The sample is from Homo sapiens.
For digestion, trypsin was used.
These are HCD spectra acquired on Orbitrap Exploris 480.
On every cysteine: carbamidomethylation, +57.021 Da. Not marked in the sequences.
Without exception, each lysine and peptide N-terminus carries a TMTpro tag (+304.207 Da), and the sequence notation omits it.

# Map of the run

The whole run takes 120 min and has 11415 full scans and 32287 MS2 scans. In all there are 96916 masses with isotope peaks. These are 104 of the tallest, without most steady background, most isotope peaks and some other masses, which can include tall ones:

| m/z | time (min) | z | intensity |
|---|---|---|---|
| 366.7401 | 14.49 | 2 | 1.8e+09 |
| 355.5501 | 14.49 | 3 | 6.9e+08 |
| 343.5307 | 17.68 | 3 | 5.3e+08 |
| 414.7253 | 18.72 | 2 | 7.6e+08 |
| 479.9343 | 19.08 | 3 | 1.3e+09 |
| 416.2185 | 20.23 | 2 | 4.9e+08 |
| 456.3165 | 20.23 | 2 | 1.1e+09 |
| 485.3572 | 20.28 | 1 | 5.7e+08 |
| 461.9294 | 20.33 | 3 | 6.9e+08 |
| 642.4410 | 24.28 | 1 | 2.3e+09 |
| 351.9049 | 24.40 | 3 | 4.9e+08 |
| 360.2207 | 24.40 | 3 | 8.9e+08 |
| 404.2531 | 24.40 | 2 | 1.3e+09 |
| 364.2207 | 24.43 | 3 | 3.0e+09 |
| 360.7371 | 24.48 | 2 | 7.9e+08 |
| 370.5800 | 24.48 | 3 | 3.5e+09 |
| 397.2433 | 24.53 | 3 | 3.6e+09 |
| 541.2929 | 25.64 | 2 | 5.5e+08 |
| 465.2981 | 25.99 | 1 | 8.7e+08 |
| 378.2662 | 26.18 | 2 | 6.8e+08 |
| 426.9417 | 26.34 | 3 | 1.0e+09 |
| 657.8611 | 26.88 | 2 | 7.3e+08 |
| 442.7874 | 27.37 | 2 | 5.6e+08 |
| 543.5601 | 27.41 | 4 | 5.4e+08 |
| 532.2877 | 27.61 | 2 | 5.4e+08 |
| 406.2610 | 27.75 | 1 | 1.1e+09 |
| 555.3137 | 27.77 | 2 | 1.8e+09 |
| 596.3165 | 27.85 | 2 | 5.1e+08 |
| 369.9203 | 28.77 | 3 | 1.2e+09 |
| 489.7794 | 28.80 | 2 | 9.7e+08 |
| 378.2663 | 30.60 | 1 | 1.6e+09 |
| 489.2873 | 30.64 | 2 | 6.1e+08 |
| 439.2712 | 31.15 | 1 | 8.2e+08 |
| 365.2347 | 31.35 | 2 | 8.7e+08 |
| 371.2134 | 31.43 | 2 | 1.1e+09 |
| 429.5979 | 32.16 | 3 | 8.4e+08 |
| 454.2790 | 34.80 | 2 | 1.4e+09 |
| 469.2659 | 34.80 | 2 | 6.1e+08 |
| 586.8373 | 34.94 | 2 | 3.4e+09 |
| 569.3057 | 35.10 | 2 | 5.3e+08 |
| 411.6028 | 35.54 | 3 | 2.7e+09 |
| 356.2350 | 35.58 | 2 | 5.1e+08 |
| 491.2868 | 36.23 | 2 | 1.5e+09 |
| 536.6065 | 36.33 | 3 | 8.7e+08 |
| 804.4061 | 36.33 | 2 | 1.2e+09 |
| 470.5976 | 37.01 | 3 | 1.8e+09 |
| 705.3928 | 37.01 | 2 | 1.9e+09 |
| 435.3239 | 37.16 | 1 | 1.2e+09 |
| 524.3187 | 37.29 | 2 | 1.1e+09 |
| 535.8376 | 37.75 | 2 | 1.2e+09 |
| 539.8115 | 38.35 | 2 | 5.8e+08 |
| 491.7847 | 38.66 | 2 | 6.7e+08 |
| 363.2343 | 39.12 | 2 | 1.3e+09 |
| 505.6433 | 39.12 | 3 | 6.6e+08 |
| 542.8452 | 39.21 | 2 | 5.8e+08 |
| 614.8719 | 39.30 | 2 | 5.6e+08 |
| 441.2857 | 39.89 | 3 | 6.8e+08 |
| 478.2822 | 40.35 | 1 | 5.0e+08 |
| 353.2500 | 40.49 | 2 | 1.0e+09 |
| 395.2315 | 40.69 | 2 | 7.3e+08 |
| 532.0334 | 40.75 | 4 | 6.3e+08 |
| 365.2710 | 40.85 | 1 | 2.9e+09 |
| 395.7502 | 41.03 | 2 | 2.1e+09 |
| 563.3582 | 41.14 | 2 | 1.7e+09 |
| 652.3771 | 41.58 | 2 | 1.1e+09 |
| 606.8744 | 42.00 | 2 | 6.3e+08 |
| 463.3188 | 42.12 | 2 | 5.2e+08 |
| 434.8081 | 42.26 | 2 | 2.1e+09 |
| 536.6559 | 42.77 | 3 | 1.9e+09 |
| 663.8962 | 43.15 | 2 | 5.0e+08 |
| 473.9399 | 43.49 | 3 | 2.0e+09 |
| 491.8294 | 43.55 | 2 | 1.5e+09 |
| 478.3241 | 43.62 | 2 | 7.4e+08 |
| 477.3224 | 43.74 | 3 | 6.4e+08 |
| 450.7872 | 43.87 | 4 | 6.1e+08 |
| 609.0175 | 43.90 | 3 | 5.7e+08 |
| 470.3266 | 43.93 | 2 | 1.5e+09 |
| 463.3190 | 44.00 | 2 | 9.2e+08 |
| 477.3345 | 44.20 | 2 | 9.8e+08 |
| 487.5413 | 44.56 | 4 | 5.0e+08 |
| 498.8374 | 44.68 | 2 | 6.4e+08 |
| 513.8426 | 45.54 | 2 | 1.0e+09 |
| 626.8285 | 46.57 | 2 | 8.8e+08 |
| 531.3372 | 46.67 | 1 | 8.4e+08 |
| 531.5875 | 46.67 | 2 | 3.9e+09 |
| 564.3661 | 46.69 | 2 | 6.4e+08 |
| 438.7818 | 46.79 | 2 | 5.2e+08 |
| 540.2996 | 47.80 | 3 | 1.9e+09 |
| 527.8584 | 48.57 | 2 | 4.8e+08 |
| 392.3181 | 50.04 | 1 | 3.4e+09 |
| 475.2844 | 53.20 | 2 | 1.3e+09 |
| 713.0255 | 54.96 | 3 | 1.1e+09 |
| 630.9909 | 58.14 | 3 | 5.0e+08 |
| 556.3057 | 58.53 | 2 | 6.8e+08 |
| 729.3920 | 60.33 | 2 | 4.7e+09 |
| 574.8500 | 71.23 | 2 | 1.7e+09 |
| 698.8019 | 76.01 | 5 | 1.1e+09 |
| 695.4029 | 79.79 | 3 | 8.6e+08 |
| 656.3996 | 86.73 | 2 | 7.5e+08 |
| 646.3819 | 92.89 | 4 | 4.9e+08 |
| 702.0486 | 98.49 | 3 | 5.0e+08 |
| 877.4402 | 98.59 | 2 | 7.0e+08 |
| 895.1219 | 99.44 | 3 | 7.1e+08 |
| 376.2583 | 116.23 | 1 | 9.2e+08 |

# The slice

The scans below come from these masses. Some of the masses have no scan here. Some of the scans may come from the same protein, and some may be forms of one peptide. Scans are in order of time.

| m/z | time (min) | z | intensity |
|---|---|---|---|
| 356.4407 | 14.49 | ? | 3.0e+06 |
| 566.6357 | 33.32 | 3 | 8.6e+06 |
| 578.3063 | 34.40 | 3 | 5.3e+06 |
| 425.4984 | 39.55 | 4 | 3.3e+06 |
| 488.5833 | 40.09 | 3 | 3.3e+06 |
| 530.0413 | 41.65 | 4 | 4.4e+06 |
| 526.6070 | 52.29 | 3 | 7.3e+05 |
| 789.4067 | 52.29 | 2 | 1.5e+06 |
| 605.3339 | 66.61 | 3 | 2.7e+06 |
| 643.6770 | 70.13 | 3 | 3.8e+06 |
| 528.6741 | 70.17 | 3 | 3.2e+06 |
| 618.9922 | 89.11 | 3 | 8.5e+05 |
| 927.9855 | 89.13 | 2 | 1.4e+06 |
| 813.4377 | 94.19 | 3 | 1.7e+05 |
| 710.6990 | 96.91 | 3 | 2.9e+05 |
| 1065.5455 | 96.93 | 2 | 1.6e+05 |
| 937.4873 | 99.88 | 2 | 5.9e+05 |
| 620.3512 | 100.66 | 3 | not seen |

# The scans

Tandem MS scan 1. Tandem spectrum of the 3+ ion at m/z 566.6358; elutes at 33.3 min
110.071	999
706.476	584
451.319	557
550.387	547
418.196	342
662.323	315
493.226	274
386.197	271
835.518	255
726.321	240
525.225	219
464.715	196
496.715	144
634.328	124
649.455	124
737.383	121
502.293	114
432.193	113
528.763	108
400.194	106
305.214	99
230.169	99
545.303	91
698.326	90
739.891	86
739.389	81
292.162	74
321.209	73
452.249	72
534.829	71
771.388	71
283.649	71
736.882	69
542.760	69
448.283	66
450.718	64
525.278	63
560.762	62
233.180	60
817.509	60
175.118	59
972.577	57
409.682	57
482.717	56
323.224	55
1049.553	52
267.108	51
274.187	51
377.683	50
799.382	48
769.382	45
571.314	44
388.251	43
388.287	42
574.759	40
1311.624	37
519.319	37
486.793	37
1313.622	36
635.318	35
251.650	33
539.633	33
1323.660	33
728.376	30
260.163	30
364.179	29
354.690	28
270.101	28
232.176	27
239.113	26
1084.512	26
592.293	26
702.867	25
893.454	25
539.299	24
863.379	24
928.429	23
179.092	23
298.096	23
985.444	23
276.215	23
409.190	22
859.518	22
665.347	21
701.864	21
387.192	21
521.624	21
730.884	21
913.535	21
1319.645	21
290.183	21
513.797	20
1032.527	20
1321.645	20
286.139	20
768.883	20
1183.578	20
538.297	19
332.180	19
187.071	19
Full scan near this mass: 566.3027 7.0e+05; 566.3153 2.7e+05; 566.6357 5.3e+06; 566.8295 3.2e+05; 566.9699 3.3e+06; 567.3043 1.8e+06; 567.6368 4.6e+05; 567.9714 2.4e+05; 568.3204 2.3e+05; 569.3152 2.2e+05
Peptide: M(ox)NCHEGVVK 99%
Source protein: Ribonuclease 4 (RNASE4, P34096)
Matched peaks: 451.32 -> y1; 550.39 -> y2; 649.46 -> y3; 706.48 -> y4; 835.52 -> y5; 972.58 -> y6; 486.79 -> y6^2+; 452.25 -> b1; 726.32 -> b3; 863.38 -> b4; 432.19 -> b4^2+; 496.72 -> b5^2+; 525.23 -> b6^2+; 574.76 -> b7^2+; 817.51 -> y5-18; 502.29 -> b2-64; 662.32 -> b3-64; 799.38 -> b4-64; 928.43 -> b5-64; 985.44 -> b6-64; 1084.51 -> b7-64; 1183.58 -> b8-64; 538.30 -> a2; 698.33 -> a3; 545.30 -> precursor-64^3+; 187.07 -> int EG; 239.11 -> int HE-28; 267.11 -> int HE; 270.10 -> int CH-28; 286.14 -> int EGV; 298.10 -> int CH; 110.07 -> imm. H; 305.21 -> whole tag

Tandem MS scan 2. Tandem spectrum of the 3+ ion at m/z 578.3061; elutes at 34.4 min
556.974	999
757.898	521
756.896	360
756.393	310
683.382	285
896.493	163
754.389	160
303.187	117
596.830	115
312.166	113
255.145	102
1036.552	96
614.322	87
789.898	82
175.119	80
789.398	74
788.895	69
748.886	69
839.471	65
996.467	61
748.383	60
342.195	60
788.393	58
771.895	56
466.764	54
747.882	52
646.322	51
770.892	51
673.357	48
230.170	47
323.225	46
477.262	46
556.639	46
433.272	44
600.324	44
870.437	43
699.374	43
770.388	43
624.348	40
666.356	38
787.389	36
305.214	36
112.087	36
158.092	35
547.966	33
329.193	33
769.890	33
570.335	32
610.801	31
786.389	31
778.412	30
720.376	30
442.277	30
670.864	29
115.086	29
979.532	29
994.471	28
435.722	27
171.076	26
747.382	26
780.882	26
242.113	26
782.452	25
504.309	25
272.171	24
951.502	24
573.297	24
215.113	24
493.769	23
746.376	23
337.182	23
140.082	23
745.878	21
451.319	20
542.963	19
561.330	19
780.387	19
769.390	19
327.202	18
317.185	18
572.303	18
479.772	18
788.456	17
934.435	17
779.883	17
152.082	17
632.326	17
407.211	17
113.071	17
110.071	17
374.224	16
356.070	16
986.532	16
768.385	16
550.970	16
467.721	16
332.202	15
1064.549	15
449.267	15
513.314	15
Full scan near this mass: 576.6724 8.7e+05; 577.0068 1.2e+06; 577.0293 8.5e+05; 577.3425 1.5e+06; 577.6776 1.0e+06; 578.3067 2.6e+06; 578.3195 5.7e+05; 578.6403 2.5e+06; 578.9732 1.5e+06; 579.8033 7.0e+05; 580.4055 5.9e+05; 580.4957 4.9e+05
Peptide: GDRGM(ox)GGVP(ox)GALGPR 90%
Source protein: Collagen alpha-1(VIII) chain (COL8A1, P27658)
Matched peaks: 175.12 -> y1; 272.17 -> y2; 329.19 -> y3; 442.28 -> y4; 513.31 -> y5; 570.34 -> y6; 683.38 -> y7; 342.20 -> y7^2+; 782.45 -> y8; 839.47 -> y9; 896.49 -> y10; 477.26 -> b2; 317.19 -> b3^2+; 610.80 -> b10^2+; 646.32 -> b11^2+; 158.09 -> y1-17; 255.15 -> y2-17; 312.17 -> y3-17; 666.36 -> y7-17; 979.53 -> y11-64; 1036.55 -> y12-64; 673.36 -> b4-17; 337.18 -> b4-17^2+; 934.44 -> b7-17; 467.72 -> b7-17^2+; 986.53 -> b8-64; 770.89 -> b14-18^2+; 449.27 -> a2; 556.97 -> precursor-64^3+; 572.30 -> precursor-18^3+; 242.11 -> int P(ox)GA; 112.09 -> imm. R-17; 305.21 -> whole tag

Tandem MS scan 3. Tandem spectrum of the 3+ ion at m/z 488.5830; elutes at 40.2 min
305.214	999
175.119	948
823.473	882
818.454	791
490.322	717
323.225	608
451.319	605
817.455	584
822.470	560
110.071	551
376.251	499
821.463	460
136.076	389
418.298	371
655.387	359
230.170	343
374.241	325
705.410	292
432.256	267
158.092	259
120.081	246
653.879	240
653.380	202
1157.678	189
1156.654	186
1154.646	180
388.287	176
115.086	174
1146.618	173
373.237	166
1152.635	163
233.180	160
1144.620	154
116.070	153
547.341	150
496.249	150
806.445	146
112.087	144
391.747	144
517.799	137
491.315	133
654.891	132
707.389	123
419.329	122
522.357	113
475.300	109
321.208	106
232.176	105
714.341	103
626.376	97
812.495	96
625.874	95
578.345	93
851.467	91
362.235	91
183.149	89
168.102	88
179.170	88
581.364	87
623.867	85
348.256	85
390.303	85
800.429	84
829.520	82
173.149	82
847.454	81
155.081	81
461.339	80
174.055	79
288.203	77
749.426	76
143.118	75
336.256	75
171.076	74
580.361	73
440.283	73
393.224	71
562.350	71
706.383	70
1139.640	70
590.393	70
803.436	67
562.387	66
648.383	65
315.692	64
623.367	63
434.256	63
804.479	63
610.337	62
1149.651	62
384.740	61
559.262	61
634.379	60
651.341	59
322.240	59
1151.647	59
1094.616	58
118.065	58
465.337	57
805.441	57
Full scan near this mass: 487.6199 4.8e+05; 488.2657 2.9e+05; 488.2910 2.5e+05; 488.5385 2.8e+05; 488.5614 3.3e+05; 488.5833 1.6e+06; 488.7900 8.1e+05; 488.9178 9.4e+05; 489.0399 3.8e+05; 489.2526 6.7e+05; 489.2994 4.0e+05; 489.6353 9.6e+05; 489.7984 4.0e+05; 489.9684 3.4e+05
Peptide: no confident match

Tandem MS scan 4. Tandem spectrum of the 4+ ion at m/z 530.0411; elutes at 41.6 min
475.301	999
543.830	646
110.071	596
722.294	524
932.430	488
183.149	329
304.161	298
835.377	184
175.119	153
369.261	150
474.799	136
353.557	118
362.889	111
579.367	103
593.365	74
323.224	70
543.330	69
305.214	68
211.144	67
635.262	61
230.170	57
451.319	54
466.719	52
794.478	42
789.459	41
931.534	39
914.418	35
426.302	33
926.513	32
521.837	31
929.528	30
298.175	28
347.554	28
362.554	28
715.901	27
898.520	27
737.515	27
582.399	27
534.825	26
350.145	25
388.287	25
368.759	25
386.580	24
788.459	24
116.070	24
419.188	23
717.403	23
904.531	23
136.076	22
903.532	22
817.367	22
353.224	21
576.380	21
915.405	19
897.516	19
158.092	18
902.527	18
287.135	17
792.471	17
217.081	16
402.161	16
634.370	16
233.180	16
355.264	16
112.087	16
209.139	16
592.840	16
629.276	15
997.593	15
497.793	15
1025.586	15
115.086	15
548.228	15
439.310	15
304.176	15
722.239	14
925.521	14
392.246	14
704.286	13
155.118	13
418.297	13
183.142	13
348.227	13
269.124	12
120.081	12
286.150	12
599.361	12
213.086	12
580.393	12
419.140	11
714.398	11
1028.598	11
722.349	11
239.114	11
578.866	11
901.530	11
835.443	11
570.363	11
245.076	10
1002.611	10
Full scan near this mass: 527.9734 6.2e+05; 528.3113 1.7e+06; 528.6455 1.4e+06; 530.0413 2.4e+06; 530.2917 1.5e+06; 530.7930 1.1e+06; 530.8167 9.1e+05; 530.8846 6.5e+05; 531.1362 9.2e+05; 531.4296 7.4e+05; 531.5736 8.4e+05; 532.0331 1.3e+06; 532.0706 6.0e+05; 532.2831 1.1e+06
Peptide: KPDHVPISSEDER 99%
Source protein: Ubiquitin-like modifier-activating enzyme 6 (UBA6, A0AVT1)
Matched peaks: 175.12 -> y1; 304.16 -> y2; 419.19 -> y3; 548.23 -> y4; 635.26 -> y5; 722.29 -> y6; 835.38 -> y7; 932.43 -> y8; 466.72 -> y8^2+; 737.52 -> b1; 369.26 -> b1^2+; 475.30 -> b3^2+; 543.83 -> b4^2+; 362.89 -> b4^3+; 593.37 -> b5^2+; 158.09 -> y1-17; 286.15 -> y2-18; 287.14 -> y2-17; 402.16 -> y3-17; 704.29 -> y6-18; 817.37 -> y7-18; 914.42 -> y8-18; 915.41 -> y8-17; 534.83 -> b4-18^2+; 183.15 -> int PI-28; 211.14 -> int PI; 213.09 -> int PD; 217.08 -> int SE; 245.08 -> int ED; 298.18 -> int PIS; 350.15 -> int PDH; 419.14 -> int SSED; 629.28 -> int PISSED; 110.07 -> imm. H; 112.09 -> imm. R-17; 305.21 -> whole tag

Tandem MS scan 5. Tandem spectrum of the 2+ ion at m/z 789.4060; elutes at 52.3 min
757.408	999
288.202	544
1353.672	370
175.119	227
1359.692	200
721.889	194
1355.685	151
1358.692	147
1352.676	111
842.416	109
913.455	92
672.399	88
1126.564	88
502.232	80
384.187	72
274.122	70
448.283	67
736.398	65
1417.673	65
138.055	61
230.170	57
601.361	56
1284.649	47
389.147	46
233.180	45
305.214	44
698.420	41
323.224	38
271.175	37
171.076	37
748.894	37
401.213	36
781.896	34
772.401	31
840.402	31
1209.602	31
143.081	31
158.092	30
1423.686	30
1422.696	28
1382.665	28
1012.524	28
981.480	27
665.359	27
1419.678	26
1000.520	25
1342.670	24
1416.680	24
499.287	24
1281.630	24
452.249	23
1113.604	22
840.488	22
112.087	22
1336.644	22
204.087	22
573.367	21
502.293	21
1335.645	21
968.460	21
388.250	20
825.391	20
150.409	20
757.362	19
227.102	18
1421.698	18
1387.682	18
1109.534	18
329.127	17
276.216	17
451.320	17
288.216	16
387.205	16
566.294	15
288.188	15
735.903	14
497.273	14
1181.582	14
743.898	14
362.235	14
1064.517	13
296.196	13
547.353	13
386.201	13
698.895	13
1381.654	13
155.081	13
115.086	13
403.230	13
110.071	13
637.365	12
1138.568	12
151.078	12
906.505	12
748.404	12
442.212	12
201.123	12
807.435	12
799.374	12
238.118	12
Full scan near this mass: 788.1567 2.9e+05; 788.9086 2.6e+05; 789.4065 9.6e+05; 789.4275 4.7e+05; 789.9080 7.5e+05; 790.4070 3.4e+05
Peptide: M(ox)NVAPACLPER 99%
Source protein: Coagulation factor X (F10, P00742)
Matched peaks: 175.12 -> y1; 401.21 -> y3; 842.42 -> y7; 913.46 -> y8; 1012.52 -> y9; 1126.56 -> y10; 452.25 -> b1; 566.29 -> b2; 665.36 -> b3; 736.40 -> b4; 1064.52 -> b7; 158.09 -> y1-17; 384.19 -> y3-17; 497.27 -> y4-17; 825.39 -> y7-17; 1109.53 -> y10-17; 502.29 -> b2-64; 601.36 -> b3-64; 672.40 -> b4-64; 840.49 -> b6-64; 1000.52 -> b7-64; 1113.60 -> b8-64; 637.37 -> a3; 757.41 -> precursor-64^2+; 112.09 -> imm. R-17; 305.21 -> whole tag

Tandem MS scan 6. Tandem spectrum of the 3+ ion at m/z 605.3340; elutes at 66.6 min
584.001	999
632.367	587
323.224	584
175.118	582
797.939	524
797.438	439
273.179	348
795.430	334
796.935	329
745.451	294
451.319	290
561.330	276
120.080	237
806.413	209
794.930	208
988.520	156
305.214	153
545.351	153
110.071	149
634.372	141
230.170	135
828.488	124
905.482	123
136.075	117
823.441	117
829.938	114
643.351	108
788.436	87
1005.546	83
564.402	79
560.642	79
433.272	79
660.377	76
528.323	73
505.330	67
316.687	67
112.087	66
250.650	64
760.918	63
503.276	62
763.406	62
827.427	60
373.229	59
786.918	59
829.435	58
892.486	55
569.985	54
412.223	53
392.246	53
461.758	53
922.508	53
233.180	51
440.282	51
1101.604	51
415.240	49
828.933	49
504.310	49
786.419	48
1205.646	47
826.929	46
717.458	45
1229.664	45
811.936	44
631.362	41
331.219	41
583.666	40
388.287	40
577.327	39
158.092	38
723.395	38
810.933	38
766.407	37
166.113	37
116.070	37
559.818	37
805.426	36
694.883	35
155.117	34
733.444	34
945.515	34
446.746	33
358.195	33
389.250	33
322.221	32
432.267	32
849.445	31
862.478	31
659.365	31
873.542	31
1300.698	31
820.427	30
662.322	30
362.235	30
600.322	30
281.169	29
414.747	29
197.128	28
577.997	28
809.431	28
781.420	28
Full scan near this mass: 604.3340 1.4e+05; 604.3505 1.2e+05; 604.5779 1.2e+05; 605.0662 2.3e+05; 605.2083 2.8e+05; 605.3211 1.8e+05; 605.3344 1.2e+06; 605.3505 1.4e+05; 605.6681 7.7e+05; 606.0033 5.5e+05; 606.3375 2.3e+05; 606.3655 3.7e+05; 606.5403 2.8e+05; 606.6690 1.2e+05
Peptide: GAAGALM(ox)VYDITRR 99%
Source protein: Ras-related protein Rab-14 (RAB14, P61106)
Matched peaks: 175.12 -> y1; 331.22 -> y2; 166.11 -> y2^2+; 432.27 -> y3; 545.35 -> y4; 273.18 -> y4^2+; 660.38 -> y5; 823.44 -> y6; 412.22 -> y6^2+; 922.51 -> y7; 461.76 -> y7^2+; 362.24 -> b1; 433.27 -> b2; 504.31 -> b3; 561.33 -> b4; 632.37 -> b5; 745.45 -> b6; 892.49 -> b7; 158.09 -> y1-17; 415.24 -> y3-17; 528.32 -> y4-17; 643.35 -> y5-17; 805.43 -> y6-18; 806.41 -> y6-17; 905.48 -> y7-17; 1005.55 -> y8-64; 828.49 -> b7-64; 1205.65 -> b10-64; 717.46 -> a6; 584.00 -> precursor-64^3+; 112.09 -> imm. R-17; 136.08 -> imm. Y; 305.21 -> whole tag

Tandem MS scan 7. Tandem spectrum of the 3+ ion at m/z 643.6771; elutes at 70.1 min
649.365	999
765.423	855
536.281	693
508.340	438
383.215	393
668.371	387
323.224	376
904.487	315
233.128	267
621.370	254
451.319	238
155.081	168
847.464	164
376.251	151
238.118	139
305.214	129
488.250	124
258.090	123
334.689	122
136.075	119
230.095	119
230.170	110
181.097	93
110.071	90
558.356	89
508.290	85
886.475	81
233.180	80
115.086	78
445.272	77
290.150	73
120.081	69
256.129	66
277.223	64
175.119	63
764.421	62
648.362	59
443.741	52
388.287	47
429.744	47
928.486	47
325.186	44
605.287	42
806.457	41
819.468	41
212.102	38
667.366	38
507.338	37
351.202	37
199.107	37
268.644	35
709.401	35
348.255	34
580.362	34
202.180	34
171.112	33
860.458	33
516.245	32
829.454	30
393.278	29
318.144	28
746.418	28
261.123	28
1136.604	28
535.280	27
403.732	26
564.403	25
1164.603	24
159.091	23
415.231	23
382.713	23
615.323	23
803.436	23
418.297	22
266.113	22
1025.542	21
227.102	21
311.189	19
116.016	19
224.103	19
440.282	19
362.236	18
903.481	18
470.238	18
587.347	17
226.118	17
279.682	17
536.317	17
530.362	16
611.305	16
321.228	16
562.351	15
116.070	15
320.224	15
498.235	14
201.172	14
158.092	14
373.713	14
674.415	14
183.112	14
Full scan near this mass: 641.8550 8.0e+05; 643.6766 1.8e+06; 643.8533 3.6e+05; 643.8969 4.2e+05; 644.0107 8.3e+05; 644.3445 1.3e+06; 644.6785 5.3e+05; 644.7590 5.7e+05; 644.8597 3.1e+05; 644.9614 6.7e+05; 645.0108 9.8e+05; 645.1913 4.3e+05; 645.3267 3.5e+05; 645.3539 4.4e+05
Peptide: ACIPTGPYPCGK 99%
Source protein: Coagulation factor X (F10, P00742)
Matched peaks: 451.32 -> y1; 508.34 -> y2; 668.37 -> y3; 334.69 -> y3^2+; 765.42 -> y4; 383.22 -> y4^2+; 928.49 -> y5; 1025.54 -> y6; 376.25 -> b1; 536.28 -> b2; 649.37 -> b3; 746.42 -> b4; 847.46 -> b5; 904.49 -> b6; 1164.60 -> b8; 829.45 -> b5-18; 886.48 -> b6-18; 348.26 -> a1; 508.29 -> a2; 621.37 -> a3; 819.47 -> a5; 1136.60 -> a8; 155.08 -> int GP; 171.11 -> int PT-28; 181.10 -> int PT-18; 199.11 -> int PT; 230.10 -> int PC-28; 233.13 -> int PY-28; 238.12 -> int PTG-18; 256.13 -> int PTG; 258.09 -> int PC; 261.12 -> int PY; 318.14 -> int GPY; 516.25 -> int PTGPY; 136.08 -> imm. Y; 305.21 -> whole tag

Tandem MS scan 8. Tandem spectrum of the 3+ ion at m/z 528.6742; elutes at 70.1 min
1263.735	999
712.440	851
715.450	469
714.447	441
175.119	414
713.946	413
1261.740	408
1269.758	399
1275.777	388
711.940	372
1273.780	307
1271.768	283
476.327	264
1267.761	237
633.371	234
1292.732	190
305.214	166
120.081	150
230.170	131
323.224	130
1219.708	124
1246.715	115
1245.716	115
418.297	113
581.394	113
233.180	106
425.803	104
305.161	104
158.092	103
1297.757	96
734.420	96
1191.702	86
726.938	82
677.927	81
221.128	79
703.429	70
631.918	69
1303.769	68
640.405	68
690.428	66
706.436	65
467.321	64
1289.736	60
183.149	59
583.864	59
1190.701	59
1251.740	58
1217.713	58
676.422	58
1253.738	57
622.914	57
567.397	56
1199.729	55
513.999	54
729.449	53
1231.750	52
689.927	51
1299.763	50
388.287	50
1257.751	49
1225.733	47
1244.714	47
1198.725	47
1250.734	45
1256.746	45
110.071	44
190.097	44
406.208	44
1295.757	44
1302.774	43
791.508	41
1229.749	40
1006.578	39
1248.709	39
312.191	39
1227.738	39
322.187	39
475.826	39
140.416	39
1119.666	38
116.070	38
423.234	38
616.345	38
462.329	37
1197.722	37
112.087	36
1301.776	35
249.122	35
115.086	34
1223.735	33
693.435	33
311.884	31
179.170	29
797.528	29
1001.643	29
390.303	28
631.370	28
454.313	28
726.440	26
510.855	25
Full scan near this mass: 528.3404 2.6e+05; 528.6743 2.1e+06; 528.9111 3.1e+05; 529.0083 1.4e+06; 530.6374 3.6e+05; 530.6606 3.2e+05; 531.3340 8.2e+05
Peptide: LKTPITFR 99%
Source protein: Coagulation factor X (F10, P00742)
Matched peaks: 175.12 -> y1; 322.19 -> y2; 423.23 -> y3; 633.37 -> y5; 734.42 -> y6; 583.86 -> y7^2+; 418.30 -> b1; 425.80 -> b2^2+; 476.33 -> b3^2+; 581.39 -> b5^2+; 631.92 -> b6^2+; 158.09 -> y1-17; 305.16 -> y2-17; 406.21 -> y3-17; 616.35 -> y5-17; 467.32 -> b3-18^2+; 622.91 -> b6-18^2+; 390.30 -> a1; 112.09 -> imm. R-17; 120.08 -> imm. F; 305.21 -> whole tag

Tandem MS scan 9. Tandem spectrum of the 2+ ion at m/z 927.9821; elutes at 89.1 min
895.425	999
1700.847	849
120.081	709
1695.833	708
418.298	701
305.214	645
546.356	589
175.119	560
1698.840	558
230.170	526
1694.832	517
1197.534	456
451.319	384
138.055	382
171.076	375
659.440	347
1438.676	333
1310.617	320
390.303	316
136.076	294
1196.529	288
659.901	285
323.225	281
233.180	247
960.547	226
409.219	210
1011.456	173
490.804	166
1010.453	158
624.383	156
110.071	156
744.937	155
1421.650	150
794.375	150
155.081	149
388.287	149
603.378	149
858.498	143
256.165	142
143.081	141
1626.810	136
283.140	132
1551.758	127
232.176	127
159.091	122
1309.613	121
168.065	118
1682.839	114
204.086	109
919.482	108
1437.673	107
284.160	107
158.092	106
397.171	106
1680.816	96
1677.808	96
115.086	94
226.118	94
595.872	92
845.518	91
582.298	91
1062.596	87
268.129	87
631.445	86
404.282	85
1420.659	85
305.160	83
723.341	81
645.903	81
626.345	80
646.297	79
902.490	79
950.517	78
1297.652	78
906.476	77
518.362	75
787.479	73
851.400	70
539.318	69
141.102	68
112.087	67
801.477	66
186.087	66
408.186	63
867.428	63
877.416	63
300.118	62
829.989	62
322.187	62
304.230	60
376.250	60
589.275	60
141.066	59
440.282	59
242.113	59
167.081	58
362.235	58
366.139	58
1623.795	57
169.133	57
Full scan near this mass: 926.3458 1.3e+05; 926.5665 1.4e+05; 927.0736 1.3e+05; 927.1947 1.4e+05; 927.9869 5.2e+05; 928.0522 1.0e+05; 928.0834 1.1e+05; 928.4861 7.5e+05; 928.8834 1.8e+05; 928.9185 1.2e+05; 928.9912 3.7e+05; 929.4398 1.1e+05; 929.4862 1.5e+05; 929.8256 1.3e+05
Peptide: LQIWDTAGQESFR 99%
Source protein: Ras-related protein Rab-2A (RAB2A, P61019) (or a close relative)
Matched peaks: 175.12 -> y1; 322.19 -> y2; 409.22 -> y3; 723.34 -> y6; 794.38 -> y7; 895.43 -> y8; 1010.45 -> y9; 1196.53 -> y10; 1309.61 -> y11; 1437.67 -> y12; 418.30 -> b1; 546.36 -> b2; 659.44 -> b3; 845.52 -> b4; 960.55 -> b5; 158.09 -> y1-17; 305.16 -> y2-17; 877.42 -> y8-18; 1420.66 -> y12-17; 390.30 -> a1; 518.36 -> a2; 631.45 -> a3; 112.09 -> imm. R-17; 120.08 -> imm. F; 159.09 -> imm. W; 305.21 -> whole tag; 1011.46 -> y9 M+1

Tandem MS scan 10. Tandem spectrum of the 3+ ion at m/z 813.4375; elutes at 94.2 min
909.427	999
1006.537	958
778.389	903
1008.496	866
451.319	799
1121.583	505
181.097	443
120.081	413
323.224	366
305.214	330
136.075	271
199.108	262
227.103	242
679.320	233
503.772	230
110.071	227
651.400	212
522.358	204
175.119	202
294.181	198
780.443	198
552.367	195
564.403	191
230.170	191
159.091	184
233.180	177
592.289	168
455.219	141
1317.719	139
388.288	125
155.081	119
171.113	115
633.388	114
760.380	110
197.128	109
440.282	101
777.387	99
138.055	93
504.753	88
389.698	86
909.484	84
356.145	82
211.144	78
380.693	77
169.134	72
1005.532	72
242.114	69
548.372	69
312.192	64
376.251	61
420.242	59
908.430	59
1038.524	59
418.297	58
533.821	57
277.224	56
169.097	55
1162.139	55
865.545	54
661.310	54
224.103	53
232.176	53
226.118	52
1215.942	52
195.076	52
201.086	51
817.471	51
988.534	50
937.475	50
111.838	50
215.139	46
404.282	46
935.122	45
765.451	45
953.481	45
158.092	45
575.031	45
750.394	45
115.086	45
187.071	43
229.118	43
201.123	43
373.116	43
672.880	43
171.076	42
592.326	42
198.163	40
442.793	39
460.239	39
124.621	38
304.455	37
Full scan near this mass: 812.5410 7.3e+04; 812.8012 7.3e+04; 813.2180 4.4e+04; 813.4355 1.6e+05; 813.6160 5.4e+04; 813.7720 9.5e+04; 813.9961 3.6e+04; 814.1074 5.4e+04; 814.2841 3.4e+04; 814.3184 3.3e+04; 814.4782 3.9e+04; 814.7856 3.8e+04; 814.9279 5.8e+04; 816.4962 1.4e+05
Peptide: DGDSVMVLPTIPEEEAK 99%
Source protein: Peroxiredoxin-6 (PRDX6, P30041)
Matched peaks: 451.32 -> y1; 522.36 -> y2; 651.40 -> y3; 780.44 -> y4; 909.48 -> y5; 1006.54 -> y6; 503.77 -> y6^2+; 1317.72 -> y9; 420.24 -> b1; 592.29 -> b3; 679.32 -> b4; 778.39 -> b5; 909.43 -> b6; 1008.50 -> b7; 1121.58 -> b8; 633.39 -> y3-18; 988.53 -> y6-18; 661.31 -> b4-18; 760.38 -> b5-18; 750.39 -> a5; 171.11 -> int PT-28; 181.10 -> int PT-18; 197.13 -> int TI-18; 199.11 -> int PT; 201.09 -> int EA; 211.14 -> int LP; 215.14 -> int TI; 227.10 -> int PE; 294.18 -> int LPT-18; 312.19 -> int LPT; 356.15 -> int PEE; 305.21 -> whole tag

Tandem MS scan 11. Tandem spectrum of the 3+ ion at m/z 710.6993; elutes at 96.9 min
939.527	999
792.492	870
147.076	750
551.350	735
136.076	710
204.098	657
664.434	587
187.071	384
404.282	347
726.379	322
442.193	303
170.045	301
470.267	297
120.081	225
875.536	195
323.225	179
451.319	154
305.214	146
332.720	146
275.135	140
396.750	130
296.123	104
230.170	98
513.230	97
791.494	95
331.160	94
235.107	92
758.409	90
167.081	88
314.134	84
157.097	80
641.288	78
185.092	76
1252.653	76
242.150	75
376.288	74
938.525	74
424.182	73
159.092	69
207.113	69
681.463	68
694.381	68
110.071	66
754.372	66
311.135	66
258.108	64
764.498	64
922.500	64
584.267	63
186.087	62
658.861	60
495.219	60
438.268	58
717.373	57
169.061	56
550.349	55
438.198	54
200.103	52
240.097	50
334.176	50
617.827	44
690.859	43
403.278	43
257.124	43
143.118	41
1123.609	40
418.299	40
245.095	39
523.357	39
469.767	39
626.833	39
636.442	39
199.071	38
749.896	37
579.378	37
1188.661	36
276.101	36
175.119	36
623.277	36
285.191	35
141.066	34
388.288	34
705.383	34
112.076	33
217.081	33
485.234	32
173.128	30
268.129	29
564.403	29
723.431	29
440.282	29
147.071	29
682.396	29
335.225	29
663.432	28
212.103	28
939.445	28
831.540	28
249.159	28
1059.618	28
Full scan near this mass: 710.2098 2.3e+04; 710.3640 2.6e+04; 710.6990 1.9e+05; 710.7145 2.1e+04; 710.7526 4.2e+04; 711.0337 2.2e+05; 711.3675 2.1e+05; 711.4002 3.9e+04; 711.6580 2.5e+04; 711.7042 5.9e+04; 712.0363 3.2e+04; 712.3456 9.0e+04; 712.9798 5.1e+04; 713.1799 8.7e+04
Peptide: VFLQM(ox)PSEQAAGLYAGQ 99%
Source protein: Collagen alpha-1(VIII) chain (COL8A1, P27658)
Matched peaks: 147.08 -> y1; 204.10 -> y2; 275.14 -> y3; 438.20 -> y4; 404.28 -> b1; 551.35 -> b2; 664.43 -> b3; 792.49 -> b4; 939.53 -> b5; 1123.61 -> b7; 1252.65 -> b8; 186.09 -> y2-18; 187.07 -> y2-17; 257.12 -> y3-18; 258.11 -> y3-17; 922.50 -> b5-17; 1059.62 -> b7-64; 1188.66 -> b8-64; 376.29 -> a1; 523.36 -> a2; 636.44 -> a3; 764.50 -> a4; 157.10 -> int PS-28; 167.08 -> int PS-18; 185.09 -> int PS; 199.07 -> int SE-18; 200.10 -> int QA; 207.11 -> int YA-28; 217.08 -> int SE; 235.11 -> int YA; 242.15 -> int LQ; 245.10 -> int M(ox)P; 276.10 -> int QM(ox); 296.12 -> int PSE-18; 314.13 -> int PSE; 334.18 -> int GLY; 442.19 -> int PSEQ; 513.23 -> int PSEQA; 584.27 -> int PSEQAA; 120.08 -> imm. F; 136.08 -> imm. Y; 305.21 -> whole tag

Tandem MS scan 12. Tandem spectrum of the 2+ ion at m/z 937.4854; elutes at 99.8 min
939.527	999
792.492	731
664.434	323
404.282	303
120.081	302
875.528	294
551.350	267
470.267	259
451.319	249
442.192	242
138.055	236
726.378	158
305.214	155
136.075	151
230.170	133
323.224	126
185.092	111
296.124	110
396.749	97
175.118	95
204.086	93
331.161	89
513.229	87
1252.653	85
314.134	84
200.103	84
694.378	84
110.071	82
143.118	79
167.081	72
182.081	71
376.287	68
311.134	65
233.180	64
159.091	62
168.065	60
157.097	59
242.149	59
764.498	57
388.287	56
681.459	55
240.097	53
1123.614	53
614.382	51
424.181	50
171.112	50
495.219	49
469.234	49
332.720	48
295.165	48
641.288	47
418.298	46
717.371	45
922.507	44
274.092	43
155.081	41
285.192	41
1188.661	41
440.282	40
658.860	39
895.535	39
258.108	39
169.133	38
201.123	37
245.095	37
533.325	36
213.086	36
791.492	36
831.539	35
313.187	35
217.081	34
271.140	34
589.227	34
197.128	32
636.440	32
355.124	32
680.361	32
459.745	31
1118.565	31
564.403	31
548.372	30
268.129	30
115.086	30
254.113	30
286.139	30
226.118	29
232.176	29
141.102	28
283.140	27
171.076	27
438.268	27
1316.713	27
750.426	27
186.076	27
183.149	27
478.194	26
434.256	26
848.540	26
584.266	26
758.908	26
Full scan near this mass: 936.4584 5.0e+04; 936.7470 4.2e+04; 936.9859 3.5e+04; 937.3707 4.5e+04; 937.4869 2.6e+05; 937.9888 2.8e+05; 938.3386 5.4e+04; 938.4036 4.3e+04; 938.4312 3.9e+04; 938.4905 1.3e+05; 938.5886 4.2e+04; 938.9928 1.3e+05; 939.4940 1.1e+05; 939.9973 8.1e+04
Compared with scan 11, the neutral mass is about 256.12 Da lighter. The peaks in common include that scan's b1, b2, b3, b4, b5, b7 and b8. Moved by the same mass: that scan's y4 to 182.08 (y1 here).
Peptide: VFLQM(ox)PSEQAAGLY 99%
Source protein: Collagen alpha-1(VIII) chain (COL8A1, P27658)
Matched peaks: 182.08 -> y1; 295.17 -> y2; 404.28 -> b1; 551.35 -> b2; 664.43 -> b3; 792.49 -> b4; 939.53 -> b5; 1123.61 -> b7; 1252.65 -> b8; 875.53 -> b5-64; 922.51 -> b5-17; 1188.66 -> b8-64; 1316.71 -> b9-64; 376.29 -> a1; 636.44 -> a3; 764.50 -> a4; 200.10 -> int AAG; 242.15 -> int AGL; 271.14 -> int QAA; 296.12 -> int PSE-18; 313.19 -> int AAGL; 314.13 -> int PSE; 442.19 -> int PSEQ; 513.23 -> int PSEQA; 584.27 -> int PSEQAA; 120.08 -> imm. F; 136.08 -> imm. Y; 305.21 -> whole tag

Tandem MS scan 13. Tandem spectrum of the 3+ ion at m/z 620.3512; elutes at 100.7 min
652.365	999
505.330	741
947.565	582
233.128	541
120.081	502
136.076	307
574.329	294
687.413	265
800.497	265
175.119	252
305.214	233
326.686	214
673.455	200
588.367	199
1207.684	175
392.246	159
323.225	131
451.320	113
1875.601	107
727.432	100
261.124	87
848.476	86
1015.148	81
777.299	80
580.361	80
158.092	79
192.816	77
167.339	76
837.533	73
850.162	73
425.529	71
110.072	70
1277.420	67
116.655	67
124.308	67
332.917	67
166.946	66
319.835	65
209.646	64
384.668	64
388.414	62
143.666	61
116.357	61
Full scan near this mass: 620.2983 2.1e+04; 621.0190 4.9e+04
Peptide: SLM(ox)PYFLLTQAVR 98%
Source protein: 26S proteasome non-ATPase regulatory subunit 3 (PSMD3, O43242)
Matched peaks: 175.12 -> y1; 574.33 -> y5; 687.41 -> y6; 800.50 -> y7; 947.57 -> y8; 1207.68 -> y10; 392.25 -> b1; 505.33 -> b2; 652.37 -> b3; 158.09 -> y1-17; 588.37 -> b3-64; 233.13 -> int PY-28; 261.12 -> int PY; 120.08 -> imm. F; 136.08 -> imm. Y; 305.21 -> whole tag

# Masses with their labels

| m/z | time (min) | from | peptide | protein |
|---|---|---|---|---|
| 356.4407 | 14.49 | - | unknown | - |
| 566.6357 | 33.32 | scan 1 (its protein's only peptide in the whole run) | M(ox)NCHEGVVK | RNASE4 (rests on one peptide) |
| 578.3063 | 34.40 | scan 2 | GDRGM(ox)GGVP(ox)GALGPR | COL8A1 |
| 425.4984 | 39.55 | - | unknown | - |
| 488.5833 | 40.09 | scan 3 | unknown | - |
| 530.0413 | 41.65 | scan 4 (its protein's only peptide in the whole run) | KPDHVPISSEDER | UBA6 (rests on one peptide) |
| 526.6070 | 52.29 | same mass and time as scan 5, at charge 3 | M(ox)NVAPACLPER | F10 |
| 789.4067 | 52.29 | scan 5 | M(ox)NVAPACLPER | F10 |
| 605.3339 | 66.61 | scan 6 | GAAGALM(ox)VYDITRR | RAB14 |
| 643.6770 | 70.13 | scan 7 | ACIPTGPYPCGK | F10 |
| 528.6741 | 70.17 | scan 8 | LKTPITFR | F10 |
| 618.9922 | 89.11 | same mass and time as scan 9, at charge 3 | LQIWDTAGQESFR | RAB2A (or a close relative) |
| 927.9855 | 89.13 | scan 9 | LQIWDTAGQESFR | RAB2A (or a close relative) |
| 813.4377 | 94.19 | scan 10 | DGDSVMVLPTIPEEEAK | PRDX6 |
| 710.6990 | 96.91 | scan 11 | VFLQM(ox)PSEQAAGLYAGQ | COL8A1 |
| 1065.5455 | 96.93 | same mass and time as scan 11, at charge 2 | VFLQM(ox)PSEQAAGLYAGQ | COL8A1 |
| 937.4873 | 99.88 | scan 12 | VFLQM(ox)PSEQAAGLY | COL8A1 |
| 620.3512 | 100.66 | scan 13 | SLM(ox)PYFLLTQAVR | PSMD3 |

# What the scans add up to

- Scans 2, 11 and 12: 3 peptides of Collagen alpha-1(VIII) chain (COL8A1, P27658). These scans cover residues 360-374 and 714-730 of its 744 residues.
- Scans 5, 7 and 8: 3 peptides of Coagulation factor X (F10, P00742). These scans cover residues 163-174 and 328-346 of its 488 residues.